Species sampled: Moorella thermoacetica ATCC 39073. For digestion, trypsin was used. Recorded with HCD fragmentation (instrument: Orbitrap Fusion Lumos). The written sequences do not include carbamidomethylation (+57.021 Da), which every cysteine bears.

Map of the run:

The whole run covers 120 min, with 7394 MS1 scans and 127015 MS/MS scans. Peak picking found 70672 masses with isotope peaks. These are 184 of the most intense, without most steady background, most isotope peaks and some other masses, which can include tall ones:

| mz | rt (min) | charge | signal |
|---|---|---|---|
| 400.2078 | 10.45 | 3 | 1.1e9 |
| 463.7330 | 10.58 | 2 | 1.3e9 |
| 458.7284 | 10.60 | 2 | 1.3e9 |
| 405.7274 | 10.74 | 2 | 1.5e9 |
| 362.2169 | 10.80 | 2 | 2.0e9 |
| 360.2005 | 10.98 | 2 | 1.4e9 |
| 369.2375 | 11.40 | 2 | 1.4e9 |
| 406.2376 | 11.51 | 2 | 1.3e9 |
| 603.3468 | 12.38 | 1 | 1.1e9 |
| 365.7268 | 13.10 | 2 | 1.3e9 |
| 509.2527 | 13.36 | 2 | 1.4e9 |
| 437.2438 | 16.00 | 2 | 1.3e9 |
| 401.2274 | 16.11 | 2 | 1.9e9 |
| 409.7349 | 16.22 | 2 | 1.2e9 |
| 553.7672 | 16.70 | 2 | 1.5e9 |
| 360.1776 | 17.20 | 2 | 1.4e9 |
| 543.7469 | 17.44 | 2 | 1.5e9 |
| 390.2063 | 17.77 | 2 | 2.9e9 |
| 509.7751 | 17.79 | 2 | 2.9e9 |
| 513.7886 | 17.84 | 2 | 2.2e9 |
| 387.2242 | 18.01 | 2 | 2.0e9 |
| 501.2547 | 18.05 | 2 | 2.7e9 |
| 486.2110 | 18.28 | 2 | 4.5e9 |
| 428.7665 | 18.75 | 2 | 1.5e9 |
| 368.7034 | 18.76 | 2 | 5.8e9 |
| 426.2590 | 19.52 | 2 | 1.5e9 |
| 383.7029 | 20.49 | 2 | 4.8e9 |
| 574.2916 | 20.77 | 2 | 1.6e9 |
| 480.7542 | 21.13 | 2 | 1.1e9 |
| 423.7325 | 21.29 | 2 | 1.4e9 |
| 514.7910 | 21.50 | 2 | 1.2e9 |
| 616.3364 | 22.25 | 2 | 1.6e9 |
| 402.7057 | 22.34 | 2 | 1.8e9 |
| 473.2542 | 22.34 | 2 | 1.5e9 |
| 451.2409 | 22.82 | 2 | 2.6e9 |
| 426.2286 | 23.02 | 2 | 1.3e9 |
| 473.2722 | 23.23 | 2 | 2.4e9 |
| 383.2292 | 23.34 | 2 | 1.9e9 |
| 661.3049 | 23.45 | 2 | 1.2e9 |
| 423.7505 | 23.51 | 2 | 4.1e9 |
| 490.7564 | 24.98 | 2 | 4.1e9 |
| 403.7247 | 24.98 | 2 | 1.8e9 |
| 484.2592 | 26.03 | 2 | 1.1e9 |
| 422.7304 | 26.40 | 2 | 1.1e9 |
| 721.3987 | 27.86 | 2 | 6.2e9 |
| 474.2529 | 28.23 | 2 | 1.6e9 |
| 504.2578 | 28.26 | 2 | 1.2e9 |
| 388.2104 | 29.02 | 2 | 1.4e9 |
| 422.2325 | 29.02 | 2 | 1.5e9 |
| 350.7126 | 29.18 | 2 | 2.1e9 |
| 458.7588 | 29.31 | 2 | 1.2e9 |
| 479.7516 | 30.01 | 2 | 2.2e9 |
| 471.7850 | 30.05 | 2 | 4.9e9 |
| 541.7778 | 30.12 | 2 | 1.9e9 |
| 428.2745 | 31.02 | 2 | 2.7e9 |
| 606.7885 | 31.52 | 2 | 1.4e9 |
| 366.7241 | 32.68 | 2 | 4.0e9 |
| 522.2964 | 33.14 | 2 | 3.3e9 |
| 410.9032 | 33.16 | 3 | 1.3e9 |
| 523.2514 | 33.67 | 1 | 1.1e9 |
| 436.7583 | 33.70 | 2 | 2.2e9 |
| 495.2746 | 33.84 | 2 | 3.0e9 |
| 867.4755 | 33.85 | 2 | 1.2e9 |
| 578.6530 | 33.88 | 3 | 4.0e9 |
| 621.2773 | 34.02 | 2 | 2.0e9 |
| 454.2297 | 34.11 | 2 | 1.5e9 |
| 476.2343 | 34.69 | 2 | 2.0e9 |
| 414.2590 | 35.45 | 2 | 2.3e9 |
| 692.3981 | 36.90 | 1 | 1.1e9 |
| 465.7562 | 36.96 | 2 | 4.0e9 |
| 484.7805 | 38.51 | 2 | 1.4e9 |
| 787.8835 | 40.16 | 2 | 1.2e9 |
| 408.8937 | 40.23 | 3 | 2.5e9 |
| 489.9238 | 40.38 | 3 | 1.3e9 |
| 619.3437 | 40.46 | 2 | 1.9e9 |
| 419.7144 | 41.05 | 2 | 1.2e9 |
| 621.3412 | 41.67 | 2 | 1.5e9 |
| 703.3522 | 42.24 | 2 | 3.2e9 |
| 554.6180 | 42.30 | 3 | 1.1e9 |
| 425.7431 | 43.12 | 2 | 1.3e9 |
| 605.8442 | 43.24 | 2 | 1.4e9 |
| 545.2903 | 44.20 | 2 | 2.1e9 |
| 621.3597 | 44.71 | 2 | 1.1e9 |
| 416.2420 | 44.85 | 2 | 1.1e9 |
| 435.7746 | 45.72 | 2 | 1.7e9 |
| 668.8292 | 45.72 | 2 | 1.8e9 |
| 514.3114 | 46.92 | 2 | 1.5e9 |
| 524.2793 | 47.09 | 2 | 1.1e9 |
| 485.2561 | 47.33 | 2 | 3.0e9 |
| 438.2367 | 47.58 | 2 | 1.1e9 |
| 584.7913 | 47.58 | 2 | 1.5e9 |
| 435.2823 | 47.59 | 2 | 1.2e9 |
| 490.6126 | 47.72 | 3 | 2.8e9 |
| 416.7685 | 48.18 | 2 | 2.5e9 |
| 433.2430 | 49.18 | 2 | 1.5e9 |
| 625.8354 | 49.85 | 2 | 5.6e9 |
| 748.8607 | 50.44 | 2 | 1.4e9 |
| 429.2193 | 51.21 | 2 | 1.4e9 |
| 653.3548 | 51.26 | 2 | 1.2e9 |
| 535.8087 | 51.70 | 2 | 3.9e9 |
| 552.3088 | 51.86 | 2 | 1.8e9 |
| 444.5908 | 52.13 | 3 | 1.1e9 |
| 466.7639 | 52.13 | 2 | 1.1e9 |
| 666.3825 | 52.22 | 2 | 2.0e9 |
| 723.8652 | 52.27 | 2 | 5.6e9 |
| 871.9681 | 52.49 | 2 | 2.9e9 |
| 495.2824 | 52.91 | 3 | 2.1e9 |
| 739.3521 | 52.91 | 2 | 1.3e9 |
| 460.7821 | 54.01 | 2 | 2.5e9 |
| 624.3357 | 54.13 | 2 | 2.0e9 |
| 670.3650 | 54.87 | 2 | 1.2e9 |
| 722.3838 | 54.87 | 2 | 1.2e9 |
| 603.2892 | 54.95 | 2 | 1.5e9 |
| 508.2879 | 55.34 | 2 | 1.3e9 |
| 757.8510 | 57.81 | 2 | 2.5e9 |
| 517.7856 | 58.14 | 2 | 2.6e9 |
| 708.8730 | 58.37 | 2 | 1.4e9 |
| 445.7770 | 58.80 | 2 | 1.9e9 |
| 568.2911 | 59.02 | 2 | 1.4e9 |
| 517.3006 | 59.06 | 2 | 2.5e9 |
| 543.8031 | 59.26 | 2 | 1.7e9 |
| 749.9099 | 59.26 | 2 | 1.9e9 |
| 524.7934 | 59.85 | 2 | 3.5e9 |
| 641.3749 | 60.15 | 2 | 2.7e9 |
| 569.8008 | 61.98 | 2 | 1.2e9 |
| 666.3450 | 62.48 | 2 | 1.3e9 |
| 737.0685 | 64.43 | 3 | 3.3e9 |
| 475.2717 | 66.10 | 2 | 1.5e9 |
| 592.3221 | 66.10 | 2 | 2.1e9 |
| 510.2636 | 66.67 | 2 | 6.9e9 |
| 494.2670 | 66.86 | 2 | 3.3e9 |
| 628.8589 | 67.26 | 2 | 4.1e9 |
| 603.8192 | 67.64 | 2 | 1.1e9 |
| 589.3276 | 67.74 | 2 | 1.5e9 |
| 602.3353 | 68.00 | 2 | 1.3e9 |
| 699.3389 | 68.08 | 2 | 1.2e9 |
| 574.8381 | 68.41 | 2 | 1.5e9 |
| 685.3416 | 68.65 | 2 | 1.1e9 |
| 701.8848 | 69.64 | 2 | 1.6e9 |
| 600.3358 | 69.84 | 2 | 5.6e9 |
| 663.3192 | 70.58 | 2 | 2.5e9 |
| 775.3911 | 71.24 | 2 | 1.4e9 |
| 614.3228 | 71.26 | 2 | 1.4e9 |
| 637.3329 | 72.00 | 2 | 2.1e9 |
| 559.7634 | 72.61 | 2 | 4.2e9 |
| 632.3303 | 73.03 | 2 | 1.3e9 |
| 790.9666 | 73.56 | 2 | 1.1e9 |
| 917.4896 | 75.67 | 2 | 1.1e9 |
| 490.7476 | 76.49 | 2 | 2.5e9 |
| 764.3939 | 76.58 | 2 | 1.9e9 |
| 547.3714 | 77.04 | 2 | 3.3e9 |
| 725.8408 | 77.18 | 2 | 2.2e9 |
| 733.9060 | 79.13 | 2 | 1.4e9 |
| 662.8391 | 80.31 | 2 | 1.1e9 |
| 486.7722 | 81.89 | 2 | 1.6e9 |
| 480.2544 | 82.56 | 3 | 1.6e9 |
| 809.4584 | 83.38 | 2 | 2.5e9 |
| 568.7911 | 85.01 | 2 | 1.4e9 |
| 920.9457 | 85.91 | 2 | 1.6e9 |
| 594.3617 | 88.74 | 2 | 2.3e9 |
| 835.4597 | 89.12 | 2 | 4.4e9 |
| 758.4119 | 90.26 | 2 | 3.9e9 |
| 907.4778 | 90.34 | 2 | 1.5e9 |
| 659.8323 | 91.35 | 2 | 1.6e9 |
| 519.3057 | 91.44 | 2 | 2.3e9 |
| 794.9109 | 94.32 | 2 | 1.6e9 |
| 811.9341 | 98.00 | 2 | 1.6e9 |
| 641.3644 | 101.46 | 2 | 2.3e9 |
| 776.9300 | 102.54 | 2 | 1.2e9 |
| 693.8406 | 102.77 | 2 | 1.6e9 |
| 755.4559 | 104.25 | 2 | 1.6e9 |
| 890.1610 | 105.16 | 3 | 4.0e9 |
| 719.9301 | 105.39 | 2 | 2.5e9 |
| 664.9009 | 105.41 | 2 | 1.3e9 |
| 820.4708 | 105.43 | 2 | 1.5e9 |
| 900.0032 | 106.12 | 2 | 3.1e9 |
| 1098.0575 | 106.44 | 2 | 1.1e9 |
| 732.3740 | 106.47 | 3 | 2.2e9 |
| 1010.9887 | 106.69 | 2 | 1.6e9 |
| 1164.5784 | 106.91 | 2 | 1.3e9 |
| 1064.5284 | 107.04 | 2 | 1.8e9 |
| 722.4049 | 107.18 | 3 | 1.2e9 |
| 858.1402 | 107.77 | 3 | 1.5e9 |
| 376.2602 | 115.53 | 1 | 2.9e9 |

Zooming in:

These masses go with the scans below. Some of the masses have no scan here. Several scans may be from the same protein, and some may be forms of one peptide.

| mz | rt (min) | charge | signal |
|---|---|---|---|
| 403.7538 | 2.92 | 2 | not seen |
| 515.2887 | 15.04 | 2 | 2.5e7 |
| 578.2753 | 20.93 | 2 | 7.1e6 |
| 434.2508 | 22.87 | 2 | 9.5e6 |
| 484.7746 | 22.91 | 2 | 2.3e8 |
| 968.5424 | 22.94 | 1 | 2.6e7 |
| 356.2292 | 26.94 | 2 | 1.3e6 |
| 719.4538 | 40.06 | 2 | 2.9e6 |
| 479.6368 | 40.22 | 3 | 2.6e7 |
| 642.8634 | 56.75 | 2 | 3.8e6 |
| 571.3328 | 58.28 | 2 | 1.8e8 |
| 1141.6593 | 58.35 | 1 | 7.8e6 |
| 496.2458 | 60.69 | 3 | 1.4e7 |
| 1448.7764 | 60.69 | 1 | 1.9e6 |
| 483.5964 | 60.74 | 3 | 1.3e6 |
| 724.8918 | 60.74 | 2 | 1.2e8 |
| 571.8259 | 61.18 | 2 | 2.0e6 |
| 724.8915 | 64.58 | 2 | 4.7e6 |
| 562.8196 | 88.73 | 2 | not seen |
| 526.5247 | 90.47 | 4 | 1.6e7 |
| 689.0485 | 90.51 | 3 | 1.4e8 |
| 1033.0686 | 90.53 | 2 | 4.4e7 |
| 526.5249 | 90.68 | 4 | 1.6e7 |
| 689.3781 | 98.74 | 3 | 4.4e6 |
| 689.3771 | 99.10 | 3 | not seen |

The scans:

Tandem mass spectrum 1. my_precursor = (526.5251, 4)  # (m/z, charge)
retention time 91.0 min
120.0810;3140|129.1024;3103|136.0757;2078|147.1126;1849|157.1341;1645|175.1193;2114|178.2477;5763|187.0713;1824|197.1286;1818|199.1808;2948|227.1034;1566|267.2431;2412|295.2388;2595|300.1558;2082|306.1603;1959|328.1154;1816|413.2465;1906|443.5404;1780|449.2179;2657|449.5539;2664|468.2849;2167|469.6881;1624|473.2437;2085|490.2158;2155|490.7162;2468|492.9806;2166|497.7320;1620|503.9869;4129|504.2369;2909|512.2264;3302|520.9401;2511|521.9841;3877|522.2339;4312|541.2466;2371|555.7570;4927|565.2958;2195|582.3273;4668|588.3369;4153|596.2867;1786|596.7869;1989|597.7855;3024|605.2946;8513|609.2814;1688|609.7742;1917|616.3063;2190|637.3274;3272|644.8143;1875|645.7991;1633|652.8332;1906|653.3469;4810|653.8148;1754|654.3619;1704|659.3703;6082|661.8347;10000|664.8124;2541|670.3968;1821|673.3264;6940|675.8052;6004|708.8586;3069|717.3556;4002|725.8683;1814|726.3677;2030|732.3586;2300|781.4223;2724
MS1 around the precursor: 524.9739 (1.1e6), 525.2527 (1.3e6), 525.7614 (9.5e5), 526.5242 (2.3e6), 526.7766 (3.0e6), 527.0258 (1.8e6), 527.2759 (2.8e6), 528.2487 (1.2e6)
First choice: KPELNAQLVAENVAAQLEK with a calcium ion in place of two protons (+37.947 Da) (unlocalised)
Posterior probability: 90%
Runners-up: n/a
Source protein: Small ribosomal subunit protein uS3 (rpsC, Q2RFQ3)
Identified fragments:
129.1024 y1-H2O+
147.1126 y1+
468.2849 b4+
555.7570 y10++
565.2958 b5-NH3+
582.3273 b5+
588.3369 y5+
596.2867 y11-H2O++
596.7869 y11-NH3++
605.2946 y11++
616.3063 b11++
652.8332 y12-H2O++
659.3703 y6+
661.8347 y12++
664.8124 b12-NH3++
673.3264 b12++
717.3556 y13-NH3++
725.8683 y13++
726.3677 y13++ 13C
781.4223 b7+

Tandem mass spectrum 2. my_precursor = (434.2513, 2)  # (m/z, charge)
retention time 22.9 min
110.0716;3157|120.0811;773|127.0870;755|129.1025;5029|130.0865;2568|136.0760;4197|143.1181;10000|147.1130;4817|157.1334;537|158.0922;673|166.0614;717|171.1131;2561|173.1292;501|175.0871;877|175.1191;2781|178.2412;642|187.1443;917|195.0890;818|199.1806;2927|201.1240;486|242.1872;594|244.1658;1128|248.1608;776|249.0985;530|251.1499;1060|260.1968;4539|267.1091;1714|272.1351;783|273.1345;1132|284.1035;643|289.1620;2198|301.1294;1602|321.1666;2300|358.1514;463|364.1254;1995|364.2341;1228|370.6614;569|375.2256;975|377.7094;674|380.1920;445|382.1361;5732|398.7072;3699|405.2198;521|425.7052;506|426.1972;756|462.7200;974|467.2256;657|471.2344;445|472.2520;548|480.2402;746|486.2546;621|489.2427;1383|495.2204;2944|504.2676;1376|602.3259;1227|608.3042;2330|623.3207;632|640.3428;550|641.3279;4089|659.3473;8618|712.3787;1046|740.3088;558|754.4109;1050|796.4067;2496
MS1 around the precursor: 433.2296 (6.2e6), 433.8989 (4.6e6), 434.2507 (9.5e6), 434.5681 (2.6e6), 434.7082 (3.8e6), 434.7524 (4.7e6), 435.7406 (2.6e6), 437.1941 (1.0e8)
First choice: LLHEDLK
Posterior probability: 99%
Runners-up: n/a
Source protein: Small ribosomal subunit protein uS3 (rpsC, Q2RFQ3)
Identified fragments:
110.0716 imm. H
129.1025 y1-H2O+
130.0865 y1-NH3+
147.1130 y1+
199.1806 a2+
242.1872 y2-H2O+
260.1968 y2+
321.1666 y5++
364.1254 internal HED-H2O
364.2341 b3+
375.2256 y3+
377.7094 y6++
380.1920 internal LHE
382.1361 internal HED
486.2546 y4-H2O+
495.2204 internal LHED
504.2676 y4+
608.3042 b5+
623.3207 y5-H2O+
641.3279 y5+
754.4109 y6+

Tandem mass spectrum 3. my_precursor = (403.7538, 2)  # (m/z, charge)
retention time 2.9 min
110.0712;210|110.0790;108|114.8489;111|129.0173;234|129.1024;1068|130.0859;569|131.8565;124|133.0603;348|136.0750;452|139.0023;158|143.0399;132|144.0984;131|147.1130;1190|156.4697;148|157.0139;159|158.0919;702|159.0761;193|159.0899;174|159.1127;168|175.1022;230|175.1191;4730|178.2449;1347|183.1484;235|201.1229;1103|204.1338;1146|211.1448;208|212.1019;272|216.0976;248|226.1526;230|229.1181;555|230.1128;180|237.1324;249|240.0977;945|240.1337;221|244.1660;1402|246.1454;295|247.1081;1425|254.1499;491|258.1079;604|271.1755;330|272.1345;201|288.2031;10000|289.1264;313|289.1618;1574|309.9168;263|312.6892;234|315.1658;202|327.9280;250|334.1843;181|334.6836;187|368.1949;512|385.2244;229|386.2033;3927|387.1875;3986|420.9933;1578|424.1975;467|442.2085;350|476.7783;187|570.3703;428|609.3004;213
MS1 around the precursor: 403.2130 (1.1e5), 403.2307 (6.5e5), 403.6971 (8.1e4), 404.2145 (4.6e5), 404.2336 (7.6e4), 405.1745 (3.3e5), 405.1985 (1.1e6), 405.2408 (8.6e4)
First choice: unassigned

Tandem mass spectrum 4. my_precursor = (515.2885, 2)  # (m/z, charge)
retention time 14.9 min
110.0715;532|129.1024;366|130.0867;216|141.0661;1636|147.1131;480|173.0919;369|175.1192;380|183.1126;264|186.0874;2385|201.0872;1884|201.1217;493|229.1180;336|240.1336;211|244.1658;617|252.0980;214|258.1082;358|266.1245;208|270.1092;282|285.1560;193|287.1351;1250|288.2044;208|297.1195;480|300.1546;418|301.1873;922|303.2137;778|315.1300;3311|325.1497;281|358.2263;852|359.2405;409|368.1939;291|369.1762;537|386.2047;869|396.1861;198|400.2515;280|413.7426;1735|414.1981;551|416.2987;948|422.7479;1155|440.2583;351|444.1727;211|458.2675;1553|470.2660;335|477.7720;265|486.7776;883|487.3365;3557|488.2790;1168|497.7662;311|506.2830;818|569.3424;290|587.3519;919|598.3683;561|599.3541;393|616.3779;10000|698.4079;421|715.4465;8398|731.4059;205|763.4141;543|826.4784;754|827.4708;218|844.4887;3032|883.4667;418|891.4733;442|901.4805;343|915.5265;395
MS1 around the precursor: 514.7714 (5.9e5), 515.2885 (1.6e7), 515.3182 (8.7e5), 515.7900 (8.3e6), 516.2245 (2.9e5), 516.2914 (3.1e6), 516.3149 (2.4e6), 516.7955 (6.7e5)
First choice: GGAEVEALRK
Posterior probability: 99%
Runners-up: n/a
Source protein: Small ribosomal subunit protein uS3 (rpsC, Q2RFQ3)
Identified fragments:
129.1024 y1-H2O+
130.0867 y1-NH3+
147.1131 y1+
173.0919 internal AE-CO
186.0874 b3+
201.0872 internal AE
201.1217 internal EV-CO
229.1180 internal EV
258.1082 internal GAE
287.1351 a4+
297.1195 b4-H2O+
300.1546 internal AEV
303.2137 y2+
315.1300 b4+
358.2263 y6++
386.2047 a5+
396.1861 b5-H2O+
413.7426 y7-H2O++
414.1981 b5+
416.2987 y3+
422.7479 y7++
458.2675 y8++
477.7720 y9-H2O++
486.7776 y9++
487.3365 y4+
506.2830 precursor-H2O++
598.3683 y5-H2O+
599.3541 y5-NH3+
616.3779 y5+
715.4465 y6+
826.4784 y7-H2O+
844.4887 y7+
883.4667 b9+
915.5265 y8+

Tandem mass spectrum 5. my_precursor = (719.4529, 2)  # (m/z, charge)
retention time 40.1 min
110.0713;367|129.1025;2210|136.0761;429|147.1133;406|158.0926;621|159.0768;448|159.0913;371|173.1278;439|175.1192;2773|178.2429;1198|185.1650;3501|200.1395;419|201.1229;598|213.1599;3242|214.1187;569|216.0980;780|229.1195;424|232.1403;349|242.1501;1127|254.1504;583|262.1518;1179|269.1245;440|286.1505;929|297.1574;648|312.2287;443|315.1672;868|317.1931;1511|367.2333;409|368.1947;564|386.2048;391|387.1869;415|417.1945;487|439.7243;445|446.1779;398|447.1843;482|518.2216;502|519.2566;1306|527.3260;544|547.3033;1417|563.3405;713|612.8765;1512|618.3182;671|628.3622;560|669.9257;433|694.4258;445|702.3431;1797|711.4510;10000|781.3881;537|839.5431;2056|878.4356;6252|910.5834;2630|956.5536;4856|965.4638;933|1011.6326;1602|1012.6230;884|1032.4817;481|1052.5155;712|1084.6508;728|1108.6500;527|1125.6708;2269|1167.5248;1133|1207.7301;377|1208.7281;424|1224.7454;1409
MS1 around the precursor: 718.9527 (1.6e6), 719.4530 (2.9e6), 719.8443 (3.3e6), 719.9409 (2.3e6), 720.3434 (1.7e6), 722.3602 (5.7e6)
First choice: VIVNTAKPGIVIGR selected as M+1
Posterior probability: 99%
Runners-up: n/a
Source protein: Small ribosomal subunit protein uS3 (rpsC, Q2RFQ3)
Identified fragments:
158.0926 y1-NH3+
175.1192 y1+
185.1650 a2+
200.1395 internal AK
213.1599 b2+
214.1187 internal VN
216.0980 internal NT
232.1403 y2+
297.1574 internal VNT-H2O
312.2287 b3+
315.1672 internal VNT
367.2333 internal PGIV
386.2048 internal VNTA
563.3405 y11++
612.8765 y12++
694.4258 y7-NH3+
711.4510 y7+
839.5431 y8+
910.5834 y9+
1011.6326 y10+
1108.6500 y11-NH3+
1125.6708 y11+
1224.7454 y12+

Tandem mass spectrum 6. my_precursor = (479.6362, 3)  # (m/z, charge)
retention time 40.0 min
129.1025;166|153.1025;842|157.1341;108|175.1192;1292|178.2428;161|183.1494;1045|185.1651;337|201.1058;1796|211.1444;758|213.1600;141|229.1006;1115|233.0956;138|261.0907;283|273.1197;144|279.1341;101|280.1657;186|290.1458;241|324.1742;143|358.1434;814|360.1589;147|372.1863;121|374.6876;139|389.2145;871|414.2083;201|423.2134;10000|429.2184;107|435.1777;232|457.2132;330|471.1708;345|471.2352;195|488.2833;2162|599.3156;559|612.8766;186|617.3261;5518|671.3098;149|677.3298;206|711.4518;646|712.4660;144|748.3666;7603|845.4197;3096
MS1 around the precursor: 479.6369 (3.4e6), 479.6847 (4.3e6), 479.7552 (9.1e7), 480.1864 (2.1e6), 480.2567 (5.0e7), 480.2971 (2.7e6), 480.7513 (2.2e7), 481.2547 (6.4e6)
First choice: VIVNTAKPGIVIGR
Posterior probability: 60%
Runners-up: anything else, 40%
Source protein: Small ribosomal subunit protein uS3 (rpsC, Q2RFQ3), if the peptide is right
Identified fragments:
175.1192 y1+
185.1651 a2+
213.1600 b2+
612.8766 y12++
711.4518 y7+
Likely also present: LPMEVVDR [z=2] - b2+ 211.1444, y2+ 290.1458, y3+ 389.2145, y4+ 488.2833, y5+ 617.3261, y6+ 748.3666, y7+ 845.4197

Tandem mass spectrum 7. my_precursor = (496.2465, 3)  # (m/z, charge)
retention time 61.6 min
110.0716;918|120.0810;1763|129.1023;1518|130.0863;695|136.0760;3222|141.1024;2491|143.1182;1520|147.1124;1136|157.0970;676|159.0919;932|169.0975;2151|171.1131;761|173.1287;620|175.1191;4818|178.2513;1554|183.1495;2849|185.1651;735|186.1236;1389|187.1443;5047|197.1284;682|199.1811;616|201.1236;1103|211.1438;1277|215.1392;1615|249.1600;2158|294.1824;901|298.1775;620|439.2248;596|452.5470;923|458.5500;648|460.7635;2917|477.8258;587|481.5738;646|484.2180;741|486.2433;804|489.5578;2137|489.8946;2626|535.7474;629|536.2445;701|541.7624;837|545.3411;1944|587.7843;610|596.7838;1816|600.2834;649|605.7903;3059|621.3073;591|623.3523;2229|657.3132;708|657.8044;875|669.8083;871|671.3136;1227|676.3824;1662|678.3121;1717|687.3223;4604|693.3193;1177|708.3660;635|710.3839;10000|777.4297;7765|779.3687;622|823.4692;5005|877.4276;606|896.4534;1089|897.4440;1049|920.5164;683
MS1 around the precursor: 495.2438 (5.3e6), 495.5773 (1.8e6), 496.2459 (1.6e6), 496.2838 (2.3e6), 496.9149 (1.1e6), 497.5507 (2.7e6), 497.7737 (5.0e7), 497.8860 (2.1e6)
First choice: LYQAGIASVEIER with a calcium ion in place of two protons (+37.947 Da) (unlocalised)
Posterior probability: 30%
Runners-up: anything else, 70%
Source protein: Small ribosomal subunit protein uS3 (rpsC, Q2RFQ3), if the peptide is right
Identified fragments:
136.0760 imm. Y
175.1191 y1+
249.1600 a2+
458.5500 y12+++
541.7624 y10++
596.7838 y11-H2O++
605.7903 y11++
678.3121 y12-H2O++
687.3223 y12++

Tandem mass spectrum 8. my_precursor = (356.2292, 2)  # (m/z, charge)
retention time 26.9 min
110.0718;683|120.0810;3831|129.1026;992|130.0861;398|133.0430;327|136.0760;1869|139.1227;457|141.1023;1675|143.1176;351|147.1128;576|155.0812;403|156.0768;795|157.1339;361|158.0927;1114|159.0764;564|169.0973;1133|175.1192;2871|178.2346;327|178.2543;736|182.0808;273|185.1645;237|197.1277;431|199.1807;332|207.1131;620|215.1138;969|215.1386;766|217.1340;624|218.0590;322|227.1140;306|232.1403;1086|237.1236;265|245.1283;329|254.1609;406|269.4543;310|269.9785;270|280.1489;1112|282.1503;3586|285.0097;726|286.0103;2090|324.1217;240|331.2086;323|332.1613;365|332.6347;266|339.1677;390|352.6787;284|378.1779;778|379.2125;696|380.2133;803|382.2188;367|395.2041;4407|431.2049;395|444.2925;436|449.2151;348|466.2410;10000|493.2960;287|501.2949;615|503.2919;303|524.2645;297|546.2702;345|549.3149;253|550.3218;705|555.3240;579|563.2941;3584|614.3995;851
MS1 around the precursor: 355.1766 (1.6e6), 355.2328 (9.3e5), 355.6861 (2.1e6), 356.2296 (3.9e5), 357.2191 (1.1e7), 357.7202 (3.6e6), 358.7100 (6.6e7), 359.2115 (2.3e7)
First choice: PGIVIGR
Posterior probability: 70%
Runners-up: anything else, 30%
Source protein: Small ribosomal subunit protein uS3 (rpsC, Q2RFQ3), if the peptide is right
Identified fragments:
155.0812 b2+
158.0927 y1-NH3+
175.1192 y1+
215.1138 y2-NH3+
232.1403 y2+
444.2925 y4+
614.3995 y6+

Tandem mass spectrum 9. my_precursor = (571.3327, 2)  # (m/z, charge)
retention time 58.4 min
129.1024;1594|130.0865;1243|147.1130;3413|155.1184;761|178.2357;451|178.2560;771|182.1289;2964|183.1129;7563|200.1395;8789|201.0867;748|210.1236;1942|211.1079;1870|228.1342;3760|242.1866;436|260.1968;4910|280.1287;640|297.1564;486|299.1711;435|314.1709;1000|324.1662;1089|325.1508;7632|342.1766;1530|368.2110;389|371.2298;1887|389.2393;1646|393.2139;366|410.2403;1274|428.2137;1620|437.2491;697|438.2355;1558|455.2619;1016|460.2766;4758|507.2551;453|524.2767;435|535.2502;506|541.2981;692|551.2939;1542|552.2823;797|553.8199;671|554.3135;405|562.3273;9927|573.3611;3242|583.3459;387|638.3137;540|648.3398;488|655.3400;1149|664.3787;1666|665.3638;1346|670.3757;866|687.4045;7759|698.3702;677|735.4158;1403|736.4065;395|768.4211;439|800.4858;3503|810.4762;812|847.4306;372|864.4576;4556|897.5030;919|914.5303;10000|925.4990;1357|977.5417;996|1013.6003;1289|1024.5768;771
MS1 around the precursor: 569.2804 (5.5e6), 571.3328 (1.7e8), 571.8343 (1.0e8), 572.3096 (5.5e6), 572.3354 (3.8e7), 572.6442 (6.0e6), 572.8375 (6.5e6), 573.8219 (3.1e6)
First choice: QVNLNIAEIK
Posterior probability: 99%
Runners-up: n/a
Source protein: Small ribosomal subunit protein uS3 (rpsC, Q2RFQ3)
Identified fragments:
129.1024 y1-H2O+
130.0865 y1-NH3+
147.1130 y1+
200.1395 a2+
201.0867 internal AE
210.1236 b2-H2O+
211.1079 b2-NH3+
228.1342 b2+
242.1866 y2-H2O+
260.1968 y2+
299.1711 internal NIA
314.1709 internal IAE
324.1662 b3-H2O+
325.1508 b3-NH3+
342.1766 b3+
371.2298 y3-H2O+
389.2393 y3+
428.2137 internal NIAE
437.2491 b4-H2O+
438.2355 b4-NH3+
455.2619 b4+
460.2766 y4+
551.2939 b5-H2O+
552.2823 b5-NH3+
562.3273 precursor-H2O++
573.3611 y5+
664.3787 b6-H2O+
665.3638 b6-NH3+
670.3757 y6-NH3+
687.4045 y6+
735.4158 b7-H2O+
800.4858 y7+
864.4576 b8-H2O+
897.5030 y8-NH3+
914.5303 y8+
977.5417 b9-H2O+
1013.6003 y9+

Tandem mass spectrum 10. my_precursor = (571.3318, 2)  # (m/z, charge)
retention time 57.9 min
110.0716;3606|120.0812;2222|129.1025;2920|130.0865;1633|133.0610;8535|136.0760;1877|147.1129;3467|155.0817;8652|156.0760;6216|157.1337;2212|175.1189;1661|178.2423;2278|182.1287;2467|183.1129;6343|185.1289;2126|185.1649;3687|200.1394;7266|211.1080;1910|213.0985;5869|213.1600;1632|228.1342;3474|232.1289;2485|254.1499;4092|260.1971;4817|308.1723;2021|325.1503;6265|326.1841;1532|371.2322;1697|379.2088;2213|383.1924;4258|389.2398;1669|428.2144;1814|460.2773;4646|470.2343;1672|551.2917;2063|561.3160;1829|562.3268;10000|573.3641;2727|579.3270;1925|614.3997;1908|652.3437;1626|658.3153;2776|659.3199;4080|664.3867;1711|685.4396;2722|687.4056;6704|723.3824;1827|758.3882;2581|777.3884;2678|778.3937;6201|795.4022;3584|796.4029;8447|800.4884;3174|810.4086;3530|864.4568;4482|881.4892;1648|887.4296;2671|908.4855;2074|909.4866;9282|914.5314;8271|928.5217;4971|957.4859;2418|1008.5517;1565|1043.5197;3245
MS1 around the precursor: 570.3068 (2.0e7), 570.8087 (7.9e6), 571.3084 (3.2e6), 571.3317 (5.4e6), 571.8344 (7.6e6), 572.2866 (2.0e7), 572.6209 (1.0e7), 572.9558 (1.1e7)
The same precursor as scan 9 and at about the same time. Recurring here: that scan's y1+, y2+, y3+, y4+, y5+, y6+, y7+ and y8+.
First choice: QVNLNIAEIK
Posterior probability: 99%
Runners-up: n/a
Source protein: Small ribosomal subunit protein uS3 (rpsC, Q2RFQ3)
Identified fragments:
129.1025 y1-H2O+
130.0865 y1-NH3+
147.1129 y1+
200.1394 a2+
211.1080 b2-NH3+
228.1342 b2+
260.1971 y2+
325.1503 b3-NH3+
371.2322 y3-H2O+
389.2398 y3+
428.2144 internal NIAE
460.2773 y4+
551.2917 b5-H2O+
562.3268 precursor-H2O++
573.3641 y5+
687.4056 y6+
800.4884 y7+
864.4568 b8-H2O+
914.5314 y8+

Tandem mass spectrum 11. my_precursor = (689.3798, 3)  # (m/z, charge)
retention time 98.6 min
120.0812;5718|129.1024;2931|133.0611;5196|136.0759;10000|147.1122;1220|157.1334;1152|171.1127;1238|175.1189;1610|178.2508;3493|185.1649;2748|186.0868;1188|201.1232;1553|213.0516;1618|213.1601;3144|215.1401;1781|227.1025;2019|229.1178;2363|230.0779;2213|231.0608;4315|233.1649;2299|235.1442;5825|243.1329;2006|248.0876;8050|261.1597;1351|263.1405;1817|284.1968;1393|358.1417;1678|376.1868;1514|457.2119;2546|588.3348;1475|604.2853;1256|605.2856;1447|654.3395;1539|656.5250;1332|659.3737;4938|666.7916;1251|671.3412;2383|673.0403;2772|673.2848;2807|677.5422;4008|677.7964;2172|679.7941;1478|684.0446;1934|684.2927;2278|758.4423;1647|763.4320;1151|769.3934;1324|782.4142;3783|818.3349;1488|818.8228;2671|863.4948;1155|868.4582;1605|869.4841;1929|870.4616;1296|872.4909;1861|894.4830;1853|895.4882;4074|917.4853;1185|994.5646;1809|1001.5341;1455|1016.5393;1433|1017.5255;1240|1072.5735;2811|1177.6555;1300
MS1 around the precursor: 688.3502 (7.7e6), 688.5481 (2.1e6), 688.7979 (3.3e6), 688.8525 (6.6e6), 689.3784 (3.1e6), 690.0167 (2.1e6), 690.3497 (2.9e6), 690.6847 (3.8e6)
Against scan 1, the neutral mass is about 36.95 Da lighter. Recurring here: that scan's y1+, y5+ and y6+.
First choice: KPELN[Deamidated]AQLVAENVAAQLEK
Posterior probability: 85%
Runners-up: anything else, 15%
Source protein: Small ribosomal subunit protein uS3 (rpsC, Q2RFQ3)
Identified fragments:
129.1024 y1-H2O+
147.1122 y1+
588.3348 y5+
654.3395 b6+
659.3737 y6+
758.4423 y7+
782.4142 b7+
872.4909 y8+
895.4882 b8+
994.5646 b9+
1001.5341 y9+
1072.5735 y10+

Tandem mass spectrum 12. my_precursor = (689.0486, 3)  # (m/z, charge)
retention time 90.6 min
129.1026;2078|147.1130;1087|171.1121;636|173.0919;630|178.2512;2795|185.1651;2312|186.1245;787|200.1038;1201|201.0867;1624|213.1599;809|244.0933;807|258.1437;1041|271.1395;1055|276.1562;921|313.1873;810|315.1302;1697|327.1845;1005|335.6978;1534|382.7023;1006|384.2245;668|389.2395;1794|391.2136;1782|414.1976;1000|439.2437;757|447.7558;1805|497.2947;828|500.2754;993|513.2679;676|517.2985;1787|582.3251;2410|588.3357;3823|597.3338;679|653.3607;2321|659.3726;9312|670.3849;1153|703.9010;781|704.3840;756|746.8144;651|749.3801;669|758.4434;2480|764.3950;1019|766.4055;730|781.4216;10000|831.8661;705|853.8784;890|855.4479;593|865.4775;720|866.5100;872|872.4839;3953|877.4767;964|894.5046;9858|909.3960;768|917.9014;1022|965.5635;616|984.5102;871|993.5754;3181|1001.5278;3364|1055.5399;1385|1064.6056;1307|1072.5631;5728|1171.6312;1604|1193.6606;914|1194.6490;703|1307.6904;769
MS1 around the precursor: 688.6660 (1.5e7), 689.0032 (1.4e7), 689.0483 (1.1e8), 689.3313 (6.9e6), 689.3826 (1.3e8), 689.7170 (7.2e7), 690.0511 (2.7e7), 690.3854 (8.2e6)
Against scan 11, the neutral mass is about 0.99 Da lighter. Shared peaks include that scan's y1+, y5+, y6+, y7+, y8+, y9+ and y10+. Shifted by that mass: scan 11's b6+ to 653.3607, b7+ to 781.4216, b8+ to 894.5046, b9+ to 993.5754.
First choice: KPELNAQLVAENVAAQLEK
Posterior probability: 99%
Runners-up: n/a
Source protein: Small ribosomal subunit protein uS3 (rpsC, Q2RFQ3)
Identified fragments:
129.1026 y1-H2O+
147.1130 y1+
171.1121 internal VA
173.0919 internal AE-CO
185.1651 internal LV-CO
200.1038 internal AQ
201.0867 internal AE
213.1599 internal LV
244.0933 internal EN
258.1437 y2-H2O+
271.1395 internal AAQ
276.1562 y2+
313.1873 internal AQL
315.1302 internal AEN
327.1845 b6++
382.7023 b7-NH3++
384.2245 internal AAQL
389.2395 y3+
391.2136 b7++
414.1976 internal VAEN
439.2437 b8-NH3++
447.7558 b8++
497.2947 b9++
500.2754 y4-NH3+
517.2985 y4+
582.3251 b5+
588.3357 y5+
597.3338 b11++
653.3607 b6+
659.3726 y6+
758.4434 y7+
764.3950 b7-NH3+
766.4055 b15-NH3++
781.4216 b7+
866.5100 a8+
872.4839 y8+
877.4767 b8-NH3+
894.5046 b8+
993.5754 b9+
1001.5278 y9+
1055.5399 y10-NH3+
1064.6056 b10+
1072.5631 y10+
1171.6312 y11+
1193.6606 b11+
1307.6904 b12+

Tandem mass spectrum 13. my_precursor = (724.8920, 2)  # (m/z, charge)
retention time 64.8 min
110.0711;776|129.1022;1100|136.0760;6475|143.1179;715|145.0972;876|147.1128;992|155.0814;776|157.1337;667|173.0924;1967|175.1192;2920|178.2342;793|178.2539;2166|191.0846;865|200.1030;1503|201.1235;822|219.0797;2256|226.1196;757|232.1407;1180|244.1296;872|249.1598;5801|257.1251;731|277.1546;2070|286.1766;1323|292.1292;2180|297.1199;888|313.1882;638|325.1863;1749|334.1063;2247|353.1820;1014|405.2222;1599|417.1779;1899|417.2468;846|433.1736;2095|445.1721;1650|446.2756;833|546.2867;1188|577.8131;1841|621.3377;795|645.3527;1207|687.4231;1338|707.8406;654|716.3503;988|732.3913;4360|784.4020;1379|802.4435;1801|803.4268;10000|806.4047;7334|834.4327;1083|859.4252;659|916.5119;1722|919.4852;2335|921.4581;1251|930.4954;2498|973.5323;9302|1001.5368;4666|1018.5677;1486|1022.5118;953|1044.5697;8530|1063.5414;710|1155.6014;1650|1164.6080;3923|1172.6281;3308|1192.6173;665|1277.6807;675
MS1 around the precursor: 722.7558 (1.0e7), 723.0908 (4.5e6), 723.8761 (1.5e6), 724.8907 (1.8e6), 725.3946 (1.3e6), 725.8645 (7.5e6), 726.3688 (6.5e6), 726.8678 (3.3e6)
First choice: LYQAGIASVEIER
Posterior probability: 99%
Runners-up: n/a
Source protein: Small ribosomal subunit protein uS3 (rpsC, Q2RFQ3)
Identified fragments:
136.0760 imm. Y
175.1192 y1+
200.1030 internal QA
249.1598 a2+
257.1251 internal QAG
277.1546 b2+
292.1292 internal YQ
313.1882 internal AGIA
417.2468 y3+
546.2867 y4+
577.8131 y11-H2O++
645.3527 y5+
732.3913 y6+
803.4268 y7+
916.5119 y8+
973.5323 y9+
1044.5697 y10+
1155.6014 y11-NH3+
1172.6281 y11+
Likely also present: M[Oxidation]ADVVLPGASFAEK [z=2] - y1+ 147.1128, b2+ 219.0797, b3+ 334.1063, b4+ 433.1736, y8+ 806.4047, y9+ 919.4852

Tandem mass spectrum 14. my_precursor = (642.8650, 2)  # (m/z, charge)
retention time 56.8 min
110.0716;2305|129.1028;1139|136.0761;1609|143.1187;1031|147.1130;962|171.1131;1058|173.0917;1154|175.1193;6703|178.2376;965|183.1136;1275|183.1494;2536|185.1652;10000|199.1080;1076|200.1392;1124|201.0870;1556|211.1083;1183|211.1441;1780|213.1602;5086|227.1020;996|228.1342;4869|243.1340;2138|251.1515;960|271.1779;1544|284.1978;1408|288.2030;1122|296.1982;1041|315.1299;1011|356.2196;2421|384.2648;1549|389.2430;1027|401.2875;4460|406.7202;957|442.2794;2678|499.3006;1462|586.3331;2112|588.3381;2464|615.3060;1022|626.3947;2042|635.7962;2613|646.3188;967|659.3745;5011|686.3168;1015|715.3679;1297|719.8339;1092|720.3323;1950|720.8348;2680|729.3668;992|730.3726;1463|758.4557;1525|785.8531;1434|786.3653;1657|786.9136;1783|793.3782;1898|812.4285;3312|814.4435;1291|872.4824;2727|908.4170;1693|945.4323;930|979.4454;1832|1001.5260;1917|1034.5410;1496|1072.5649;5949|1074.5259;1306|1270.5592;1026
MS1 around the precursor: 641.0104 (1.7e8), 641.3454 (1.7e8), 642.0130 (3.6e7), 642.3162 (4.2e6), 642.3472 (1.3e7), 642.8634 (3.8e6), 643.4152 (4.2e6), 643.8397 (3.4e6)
Against scan 12, the neutral mass is about 780.41 Da lighter. The peaks in common include scan 12's y1+, y3+, y5+, y6+, y8+, y9+ and y10+. Moved by the same mass: scan 12's b9+ to 213.1602 (b2+ here), b10+ to 284.1978 (b3+ here).
First choice: LVAENVAAQLEK
Posterior probability: 99%
Runners-up: n/a
Source protein: Small ribosomal subunit protein uS3 (rpsC, Q2RFQ3)
Identified fragments:
129.1028 y1-H2O+
147.1130 y1+
185.1652 a2+
213.1602 b2+
284.1978 b3+
315.1299 internal AEN
389.2430 y3+
588.3381 y5+
659.3745 y6+
872.4824 y8+
1001.5260 y9+
1072.5649 y10+

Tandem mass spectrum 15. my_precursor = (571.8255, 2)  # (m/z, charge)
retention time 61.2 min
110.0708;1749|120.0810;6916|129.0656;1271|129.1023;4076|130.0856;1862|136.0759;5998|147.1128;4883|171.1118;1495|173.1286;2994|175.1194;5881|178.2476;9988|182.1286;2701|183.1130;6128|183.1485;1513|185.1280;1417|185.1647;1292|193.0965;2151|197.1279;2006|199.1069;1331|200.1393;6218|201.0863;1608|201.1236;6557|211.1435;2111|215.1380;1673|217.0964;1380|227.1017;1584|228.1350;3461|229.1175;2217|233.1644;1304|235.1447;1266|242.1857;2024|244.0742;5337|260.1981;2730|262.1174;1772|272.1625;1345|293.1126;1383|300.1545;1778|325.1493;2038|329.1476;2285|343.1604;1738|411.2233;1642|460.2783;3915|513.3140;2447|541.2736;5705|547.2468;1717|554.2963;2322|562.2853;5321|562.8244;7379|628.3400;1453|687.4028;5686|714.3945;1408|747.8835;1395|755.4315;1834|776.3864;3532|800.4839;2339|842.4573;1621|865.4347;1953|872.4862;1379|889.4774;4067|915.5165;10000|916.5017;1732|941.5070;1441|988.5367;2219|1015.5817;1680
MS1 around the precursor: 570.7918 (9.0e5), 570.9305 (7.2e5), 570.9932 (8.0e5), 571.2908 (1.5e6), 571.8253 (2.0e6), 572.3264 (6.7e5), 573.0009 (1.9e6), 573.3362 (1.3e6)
Relative to scan 9, this peptide measures about 0.99 Da heavier. Shared peaks include scan 9's b2+, y1+, y2+, y4+, y6+ and y7+. Shifted by that mass: scan 9's b3+ to 343.1604, y8+ to 915.5165.
First choice: QVN[Deamidated]LNIAEIK
Posterior probability: 98%
Runners-up: n/a
Source protein: Small ribosomal subunit protein uS3 (rpsC, Q2RFQ3)
Identified fragments:
129.1023 y1-H2O+
130.0856 y1-NH3+
147.1128 y1+
200.1393 a2+
228.1350 b2+
242.1857 y2-H2O+
260.1981 y2+
325.1493 b3-H2O+
343.1604 b3+
460.2783 y4+
562.8244 precursor-H2O++
687.4028 y6+
800.4839 y7+
865.4347 b8-H2O+
915.5165 y8+

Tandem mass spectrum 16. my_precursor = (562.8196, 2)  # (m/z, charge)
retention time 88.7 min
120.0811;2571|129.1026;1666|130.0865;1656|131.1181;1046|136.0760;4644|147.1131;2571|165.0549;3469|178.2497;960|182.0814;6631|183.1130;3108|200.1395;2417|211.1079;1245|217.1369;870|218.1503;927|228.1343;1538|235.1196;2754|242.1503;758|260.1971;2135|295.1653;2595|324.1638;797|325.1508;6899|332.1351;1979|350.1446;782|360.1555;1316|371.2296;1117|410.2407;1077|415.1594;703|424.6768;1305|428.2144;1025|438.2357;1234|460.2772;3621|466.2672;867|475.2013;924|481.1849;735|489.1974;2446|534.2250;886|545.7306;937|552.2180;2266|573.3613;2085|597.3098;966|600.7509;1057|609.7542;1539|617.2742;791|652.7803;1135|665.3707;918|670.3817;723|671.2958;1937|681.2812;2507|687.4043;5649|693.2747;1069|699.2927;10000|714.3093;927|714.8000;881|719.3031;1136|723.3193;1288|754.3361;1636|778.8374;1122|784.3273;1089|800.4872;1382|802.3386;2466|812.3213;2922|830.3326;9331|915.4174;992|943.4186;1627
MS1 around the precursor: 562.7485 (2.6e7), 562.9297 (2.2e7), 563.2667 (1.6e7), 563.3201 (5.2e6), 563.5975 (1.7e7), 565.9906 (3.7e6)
Compared with scan 10, this peptide measures about 17.02 Da lighter. Recurring here: that scan's y1+, y2+, y4+, y5+, y6+ and y7+. Shifted by that mass: scan 10's b2+ to 211.1079.
First choice: [Gln->pyro-Glu]-QVNLNIAEIK
Posterior probability: 99%
Runners-up: n/a
Source protein: Small ribosomal subunit protein uS3 (rpsC, Q2RFQ3)
Identified fragments:
129.1026 y1-H2O+
130.0865 y1-NH3+
147.1131 y1+
183.1130 a2+
211.1079 b2+
260.1971 y2+
325.1508 b3+
371.2296 y3-H2O+
410.2407 a4+
428.2144 internal NIAE
438.2357 b4+
460.2772 y4+
573.3613 y5+
670.3817 y6-NH3+
687.4043 y6+
800.4872 y7+

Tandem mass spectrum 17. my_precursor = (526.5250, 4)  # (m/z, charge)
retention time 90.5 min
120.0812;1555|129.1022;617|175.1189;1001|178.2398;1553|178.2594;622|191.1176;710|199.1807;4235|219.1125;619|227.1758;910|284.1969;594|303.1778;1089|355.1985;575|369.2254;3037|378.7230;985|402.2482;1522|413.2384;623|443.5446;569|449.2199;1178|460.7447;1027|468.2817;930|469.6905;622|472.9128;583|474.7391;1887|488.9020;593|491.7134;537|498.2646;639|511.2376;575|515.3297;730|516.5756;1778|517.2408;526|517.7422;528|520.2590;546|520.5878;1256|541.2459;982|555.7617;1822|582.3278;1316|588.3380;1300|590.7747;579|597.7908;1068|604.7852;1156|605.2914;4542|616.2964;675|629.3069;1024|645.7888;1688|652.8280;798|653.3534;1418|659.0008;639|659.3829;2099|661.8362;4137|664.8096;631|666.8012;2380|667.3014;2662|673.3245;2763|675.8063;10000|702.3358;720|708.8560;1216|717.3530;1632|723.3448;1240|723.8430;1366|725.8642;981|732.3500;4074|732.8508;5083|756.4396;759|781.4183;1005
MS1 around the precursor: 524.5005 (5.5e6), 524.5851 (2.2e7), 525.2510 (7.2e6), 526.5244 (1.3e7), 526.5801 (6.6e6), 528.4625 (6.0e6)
Same precursor as scan 1. Shared peaks include that scan's b11++, b12++, y5+, y6+, y10++, y11++, y12++ and y13++.
First choice: KPELNAQLVAENVAAQLEK with a calcium ion in place of two protons (+37.947 Da); the site is not settled
Posterior probability: 90%
Runners-up: n/a
Source protein: Small ribosomal subunit protein uS3 (rpsC, Q2RFQ3)
Identified fragments:
129.1022 y1-H2O+
284.1969 internal LVA
355.1985 b3+
468.2817 b4+
511.2376 y9-H2O++
555.7617 y10++
582.3278 b5+
588.3380 y5+
605.2914 y11++
616.2964 b11++
652.8280 y12-H2O++
653.3534 b6+
659.3829 y6+
661.8362 y12++
664.8096 b12-NH3++
673.3245 b12++
717.3530 y13-NH3++
725.8642 y13++
781.4183 b7+

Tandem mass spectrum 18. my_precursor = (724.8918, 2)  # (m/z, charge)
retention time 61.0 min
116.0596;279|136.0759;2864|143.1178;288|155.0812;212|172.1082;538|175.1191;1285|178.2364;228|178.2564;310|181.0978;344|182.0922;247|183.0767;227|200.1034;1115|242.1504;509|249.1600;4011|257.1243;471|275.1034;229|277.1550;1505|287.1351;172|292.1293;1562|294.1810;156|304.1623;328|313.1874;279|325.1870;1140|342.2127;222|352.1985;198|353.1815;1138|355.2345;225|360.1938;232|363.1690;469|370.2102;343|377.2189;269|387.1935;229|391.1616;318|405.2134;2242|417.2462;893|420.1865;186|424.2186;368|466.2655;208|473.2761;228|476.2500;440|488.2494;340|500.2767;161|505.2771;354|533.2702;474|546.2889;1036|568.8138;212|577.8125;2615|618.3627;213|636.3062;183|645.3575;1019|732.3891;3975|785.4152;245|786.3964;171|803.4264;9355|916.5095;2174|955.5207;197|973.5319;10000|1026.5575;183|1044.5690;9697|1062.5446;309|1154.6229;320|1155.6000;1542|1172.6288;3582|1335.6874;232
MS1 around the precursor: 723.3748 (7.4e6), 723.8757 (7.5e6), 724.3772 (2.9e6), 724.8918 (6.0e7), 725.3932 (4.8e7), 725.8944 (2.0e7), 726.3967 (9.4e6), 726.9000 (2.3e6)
Same precursor as scan 13, but 4 min earlier. Recurring here: scan 13's y4+, y5+, y6+, y7+, y8+, y9+, y10+ and y11+.
First choice: LYQAGIASVEIER
Posterior probability: 99%
Runners-up: n/a
Source protein: Small ribosomal subunit protein uS3 (rpsC, Q2RFQ3)
Identified fragments:
136.0759 imm. Y
172.1082 internal QA-CO
175.1191 y1+
200.1034 internal QA
242.1504 internal AGI
249.1600 a2+
257.1243 internal QAG
277.1550 b2+
287.1351 y2-NH3+
292.1293 internal YQ
304.1623 y2+
313.1874 internal AGIA
363.1690 internal YQA
370.2102 internal QAGI
377.2189 a3+
405.2134 b3+
417.2462 y3+
420.1865 internal YQAG
476.2500 b4+
505.2771 a5+
533.2702 b5+
546.2889 y4+
577.8125 y11-H2O++
645.3575 y5+
732.3891 y6+
785.4152 y7-H2O+
786.3964 y7-NH3+
803.4264 y7+
916.5095 y8+
955.5207 y9-H2O+
973.5319 y9+
1026.5575 y10-H2O+
1044.5690 y10+
1154.6229 y11-H2O+
1155.6000 y11-NH3+
1172.6288 y11+
1335.6874 y12+

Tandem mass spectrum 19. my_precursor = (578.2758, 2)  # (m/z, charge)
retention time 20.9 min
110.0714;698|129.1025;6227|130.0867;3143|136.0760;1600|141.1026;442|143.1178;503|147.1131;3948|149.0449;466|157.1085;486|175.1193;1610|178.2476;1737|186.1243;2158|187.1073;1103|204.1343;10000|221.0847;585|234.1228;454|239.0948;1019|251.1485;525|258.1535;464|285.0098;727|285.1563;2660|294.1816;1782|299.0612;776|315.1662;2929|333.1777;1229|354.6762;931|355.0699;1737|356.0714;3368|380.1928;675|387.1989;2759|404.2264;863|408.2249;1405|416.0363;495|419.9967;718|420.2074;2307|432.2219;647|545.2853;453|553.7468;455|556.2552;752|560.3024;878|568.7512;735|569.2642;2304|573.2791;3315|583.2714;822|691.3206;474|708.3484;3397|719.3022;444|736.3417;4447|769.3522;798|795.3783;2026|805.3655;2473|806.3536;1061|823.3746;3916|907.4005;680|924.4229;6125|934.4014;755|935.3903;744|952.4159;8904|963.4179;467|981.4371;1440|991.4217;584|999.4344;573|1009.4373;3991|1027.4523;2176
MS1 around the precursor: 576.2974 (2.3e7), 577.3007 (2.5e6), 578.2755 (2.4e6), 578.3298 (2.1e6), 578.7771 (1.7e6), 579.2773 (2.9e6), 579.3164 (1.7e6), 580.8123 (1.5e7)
First choice: RTEWYSEGK
Posterior probability: 99%
Runners-up: n/a
Source protein: Small ribosomal subunit protein uS3 (rpsC, Q2RFQ3)
Identified fragments:
129.1025 y1-H2O+
130.0867 y1-NH3+
136.0760 imm. Y
147.1131 y1+
186.1243 y2-H2O+
187.1073 y2-NH3+
204.1343 y2+
258.1535 b2+
315.1662 y3-H2O+
333.1777 y3+
387.1989 b3+
420.2074 y4+
545.2853 a4+
556.2552 b4-NH3+
569.2642 precursor-H2O++
573.2791 b4+
583.2714 y5+
708.3484 a5+
736.3417 b5+
769.3522 y6+
795.3783 a6+
805.3655 b6-H2O+
806.3536 b6-NH3+
823.3746 b6+
924.4229 a7+
934.4014 b7-H2O+
935.3903 b7-NH3+
952.4159 b7+
981.4371 y8-H2O+
991.4217 b8-H2O+
999.4344 y8+
1009.4373 b8+

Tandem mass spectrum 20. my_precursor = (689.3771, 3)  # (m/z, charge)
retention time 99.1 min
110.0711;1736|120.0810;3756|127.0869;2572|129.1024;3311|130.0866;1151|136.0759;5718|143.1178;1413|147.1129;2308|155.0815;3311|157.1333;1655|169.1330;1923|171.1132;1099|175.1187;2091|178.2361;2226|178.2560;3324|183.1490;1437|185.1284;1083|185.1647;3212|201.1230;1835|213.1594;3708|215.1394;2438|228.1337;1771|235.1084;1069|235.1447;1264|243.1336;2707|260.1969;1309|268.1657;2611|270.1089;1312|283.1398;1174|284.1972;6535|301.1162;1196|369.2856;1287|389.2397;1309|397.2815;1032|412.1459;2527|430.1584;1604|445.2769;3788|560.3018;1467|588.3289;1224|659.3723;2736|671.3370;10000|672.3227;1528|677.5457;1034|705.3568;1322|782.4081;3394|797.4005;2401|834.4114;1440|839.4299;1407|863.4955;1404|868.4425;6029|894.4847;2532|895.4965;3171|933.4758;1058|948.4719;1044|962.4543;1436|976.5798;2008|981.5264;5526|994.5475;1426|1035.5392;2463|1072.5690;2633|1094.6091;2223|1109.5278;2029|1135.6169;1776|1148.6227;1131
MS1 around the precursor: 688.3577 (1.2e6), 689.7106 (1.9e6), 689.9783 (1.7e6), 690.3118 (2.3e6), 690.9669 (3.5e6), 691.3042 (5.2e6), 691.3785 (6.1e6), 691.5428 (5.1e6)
The same precursor as scan 11. The peaks in common include scan 11's b7+, b8+, b9+, y1+, y5+, y6+ and y10+.
First choice: KPELN[Deamidated]AQLVAENVAAQLEK
Posterior probability: 55%
Runners-up: KPELNAQ[Deamidated]LVAENVAAQLEK, 20%; anything else, 25%
These differ only in where the modification sits.
Source protein: Small ribosomal subunit protein uS3 (rpsC, Q2RFQ3), if the peptide is right
Identified fragments, assuming the first:
129.1024 y1-H2O+
130.0866 y1-NH3+
147.1129 y1+
389.2397 y3+
588.3289 y5+
659.3723 y6+
782.4081 b7+
839.4299 b16++
895.4965 b8+
994.5475 b9+
1072.5690 y10+

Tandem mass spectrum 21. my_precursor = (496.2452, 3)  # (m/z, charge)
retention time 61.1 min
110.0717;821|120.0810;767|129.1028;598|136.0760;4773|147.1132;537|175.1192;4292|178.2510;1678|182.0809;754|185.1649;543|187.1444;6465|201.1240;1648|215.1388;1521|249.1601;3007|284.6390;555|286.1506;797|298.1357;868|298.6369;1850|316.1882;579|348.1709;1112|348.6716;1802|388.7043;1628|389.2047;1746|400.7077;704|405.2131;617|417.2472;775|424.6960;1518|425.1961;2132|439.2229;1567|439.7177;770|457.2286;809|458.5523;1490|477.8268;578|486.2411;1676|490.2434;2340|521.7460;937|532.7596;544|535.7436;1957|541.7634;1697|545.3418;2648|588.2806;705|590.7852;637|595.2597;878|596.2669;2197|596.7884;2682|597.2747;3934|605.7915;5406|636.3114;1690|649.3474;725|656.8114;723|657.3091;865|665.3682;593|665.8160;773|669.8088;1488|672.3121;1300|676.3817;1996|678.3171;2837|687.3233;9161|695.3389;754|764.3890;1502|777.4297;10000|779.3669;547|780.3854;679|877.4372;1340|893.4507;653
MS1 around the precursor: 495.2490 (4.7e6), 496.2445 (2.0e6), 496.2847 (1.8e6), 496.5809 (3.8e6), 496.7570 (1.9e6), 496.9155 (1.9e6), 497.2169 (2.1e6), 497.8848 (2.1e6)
First choice: not identified

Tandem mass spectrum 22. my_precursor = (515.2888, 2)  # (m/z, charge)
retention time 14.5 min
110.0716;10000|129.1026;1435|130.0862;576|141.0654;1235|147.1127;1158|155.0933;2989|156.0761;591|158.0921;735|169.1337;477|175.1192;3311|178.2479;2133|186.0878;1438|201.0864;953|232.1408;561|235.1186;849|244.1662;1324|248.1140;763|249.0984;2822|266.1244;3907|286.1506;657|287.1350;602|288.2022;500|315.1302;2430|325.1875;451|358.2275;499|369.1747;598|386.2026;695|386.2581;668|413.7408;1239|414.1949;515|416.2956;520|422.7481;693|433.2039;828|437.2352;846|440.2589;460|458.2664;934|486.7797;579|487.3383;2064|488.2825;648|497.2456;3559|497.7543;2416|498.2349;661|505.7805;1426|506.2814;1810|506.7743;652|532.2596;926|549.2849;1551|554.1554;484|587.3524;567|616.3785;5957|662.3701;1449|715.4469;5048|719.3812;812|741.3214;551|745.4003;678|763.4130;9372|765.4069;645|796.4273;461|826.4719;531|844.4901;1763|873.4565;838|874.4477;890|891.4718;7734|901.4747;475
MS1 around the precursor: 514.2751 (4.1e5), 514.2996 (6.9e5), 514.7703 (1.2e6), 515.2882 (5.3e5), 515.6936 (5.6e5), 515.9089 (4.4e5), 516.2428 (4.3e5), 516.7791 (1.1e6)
The same precursor as scan 4 and at about the same time. Recurring here: scan 4's y4+, y5+, y6+, y6++, y7+, y7++, y8++ and y9++.
First choice: GGAEVEALRK
Posterior probability: 99%
Runners-up: n/a
Source protein: Small ribosomal subunit protein uS3 (rpsC, Q2RFQ3)
Identified fragments:
129.1026 y1-H2O+
130.0862 y1-NH3+
147.1127 y1+
158.0921 a3+
186.0878 b3+
287.1350 a4+
315.1302 b4+
358.2275 y6++
386.2026 a5+
413.7408 y7-H2O++
414.1949 b5+
416.2956 y3+
422.7481 y7++
458.2664 y8++
486.7797 y9++
487.3383 y4+
506.2814 precursor-H2O++
506.7743 precursor-NH3++
616.3785 y5+
715.4469 y6+
826.4719 y7-H2O+
844.4901 y7+
Likely also present: HQTICTLR [z=2] - y1+ 175.1192, b2+ 266.1244, y2+ 288.2022, y4+ 549.2849, y5+ 662.3701, y6+ 763.4130, y7+ 891.4718

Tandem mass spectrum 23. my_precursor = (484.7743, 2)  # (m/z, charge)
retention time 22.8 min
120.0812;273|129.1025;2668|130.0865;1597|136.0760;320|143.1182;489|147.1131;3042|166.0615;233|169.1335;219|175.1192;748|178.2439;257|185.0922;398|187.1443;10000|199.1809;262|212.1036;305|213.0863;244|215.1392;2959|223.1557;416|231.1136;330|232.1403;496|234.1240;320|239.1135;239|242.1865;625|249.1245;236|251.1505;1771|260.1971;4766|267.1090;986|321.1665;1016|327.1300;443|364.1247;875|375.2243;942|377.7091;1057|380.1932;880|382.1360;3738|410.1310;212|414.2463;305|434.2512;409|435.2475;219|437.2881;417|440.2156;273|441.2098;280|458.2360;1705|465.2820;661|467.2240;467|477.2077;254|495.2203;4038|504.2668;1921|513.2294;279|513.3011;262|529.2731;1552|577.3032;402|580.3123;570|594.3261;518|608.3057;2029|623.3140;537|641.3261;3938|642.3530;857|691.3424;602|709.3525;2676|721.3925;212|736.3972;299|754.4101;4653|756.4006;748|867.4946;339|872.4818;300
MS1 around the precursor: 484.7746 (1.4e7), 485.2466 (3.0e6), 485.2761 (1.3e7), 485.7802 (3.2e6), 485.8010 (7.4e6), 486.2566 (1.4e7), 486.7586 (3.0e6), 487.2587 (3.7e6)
Against scan 2, the neutral mass is about 101.05 Da heavier. The peaks in common include scan 2's y1+, y2+, y3+, y4+, y5+, y5++, y6+ and y6++. Moved by the same mass: scan 2's b3+ to 465.2820 (b4+ here), b5+ to 709.3525 (b6+ here).
First choice: TLLHEDLK
Posterior probability: 99%
Runners-up: n/a
Source protein: Small ribosomal subunit protein uS3 (rpsC, Q2RFQ3)
Identified fragments:
129.1025 y1-H2O+
130.0865 y1-NH3+
147.1131 y1+
187.1443 a2+
215.1392 b2+
223.1557 internal LH-CO
239.1135 internal HE-CO
242.1865 y2-H2O+
251.1505 internal LH
260.1971 y2+
267.1090 internal HE
321.1665 y5++
364.1247 internal HED-H2O
375.2243 y3+
377.7091 y6++
380.1932 internal LHE
382.1360 internal HED
434.2512 y7++
437.2881 a4+
465.2820 b4+
495.2203 internal LHED
504.2668 y4+
594.3261 b5+
623.3140 y5-H2O+
641.3261 y5+
691.3424 b6-H2O+
709.3525 b6+
736.3972 y6-H2O+
754.4101 y6+
867.4946 y7+
Likely also present: DPNLAPEGR [z=2] - y1+ 175.1192, b2+ 213.0863, y2+ 232.1403, b3+ 327.1300, b4+ 440.2156, y4+ 458.2360, y5+ 529.2731, b6+ 608.3057, y6+ 642.3530, y7+ 756.4006

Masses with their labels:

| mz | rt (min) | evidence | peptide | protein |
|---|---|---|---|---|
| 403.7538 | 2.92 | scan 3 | no label | - |
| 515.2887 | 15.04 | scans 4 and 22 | GGAEVEALRK | rpsC |
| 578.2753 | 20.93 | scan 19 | RTEWYSEGK | rpsC |
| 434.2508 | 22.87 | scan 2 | LLHEDLK | rpsC |
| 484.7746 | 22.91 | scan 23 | TLLHEDLK | rpsC |
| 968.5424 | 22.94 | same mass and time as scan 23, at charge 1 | TLLHEDLK | rpsC |
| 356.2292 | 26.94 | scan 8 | PGIVIGR (uncertain) | rpsC, if the peptide is right |
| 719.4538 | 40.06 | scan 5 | VIVNTAKPGIVIGR selected as M+1 | rpsC |
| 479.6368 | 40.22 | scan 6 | VIVNTAKPGIVIGR (uncertain) | rpsC, if the peptide is right |
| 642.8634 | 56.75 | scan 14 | LVAENVAAQLEK | rpsC |
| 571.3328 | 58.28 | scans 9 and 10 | QVNLNIAEIK | rpsC |
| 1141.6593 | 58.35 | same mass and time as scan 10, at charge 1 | QVNLNIAEIK | rpsC |
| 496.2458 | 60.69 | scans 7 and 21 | LYQAGIASVEIER and a calcium ion in place of two protons (+37.947 Da), position not fixed by the fragments (only a guess) | rpsC, if the peptide is right |
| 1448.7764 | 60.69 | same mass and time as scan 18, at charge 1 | LYQAGIASVEIER | rpsC |
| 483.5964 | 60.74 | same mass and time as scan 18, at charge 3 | LYQAGIASVEIER | rpsC |
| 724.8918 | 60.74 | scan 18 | LYQAGIASVEIER | rpsC |
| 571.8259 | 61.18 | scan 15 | QVN[Deamidated]LNIAEIK | rpsC |
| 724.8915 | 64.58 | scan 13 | LYQAGIASVEIER | rpsC |
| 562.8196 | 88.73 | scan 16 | [Gln->pyro-Glu]-QVNLNIAEIK | rpsC |
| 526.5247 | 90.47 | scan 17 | KPELNAQLVAENVAAQLEK with a calcium ion in place of two protons (+37.947 Da); the site is not settled | rpsC |
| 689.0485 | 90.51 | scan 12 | KPELNAQLVAENVAAQLEK | rpsC |
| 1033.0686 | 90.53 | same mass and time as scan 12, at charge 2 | KPELNAQLVAENVAAQLEK | rpsC |
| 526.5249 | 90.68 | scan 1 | KPELNAQLVAENVAAQLEK with a calcium ion in place of two protons (+37.947 Da) (unlocalised) | rpsC |
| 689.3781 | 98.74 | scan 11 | KPELN[Deamidated]AQLVAENVAAQLEK | rpsC |
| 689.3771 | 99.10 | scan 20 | KPELN[Deamidated]AQLVAENVAAQLEK (uncertain) | rpsC, if the peptide is right |

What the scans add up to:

- Scans 1, 2, 4, 5, 9, 10, 11, 12, 13, 14, 15, 16, 17, 18, 19, 22 and 23: 9 peptides of Small ribosomal subunit protein uS3 (rpsC, Q2RFQ3). These scans cover residues 30-37, 46-58, 65-88, 97-125 and 163-171 of its 219 residues. Scans 6, 7, 8 and 20 may belong here too.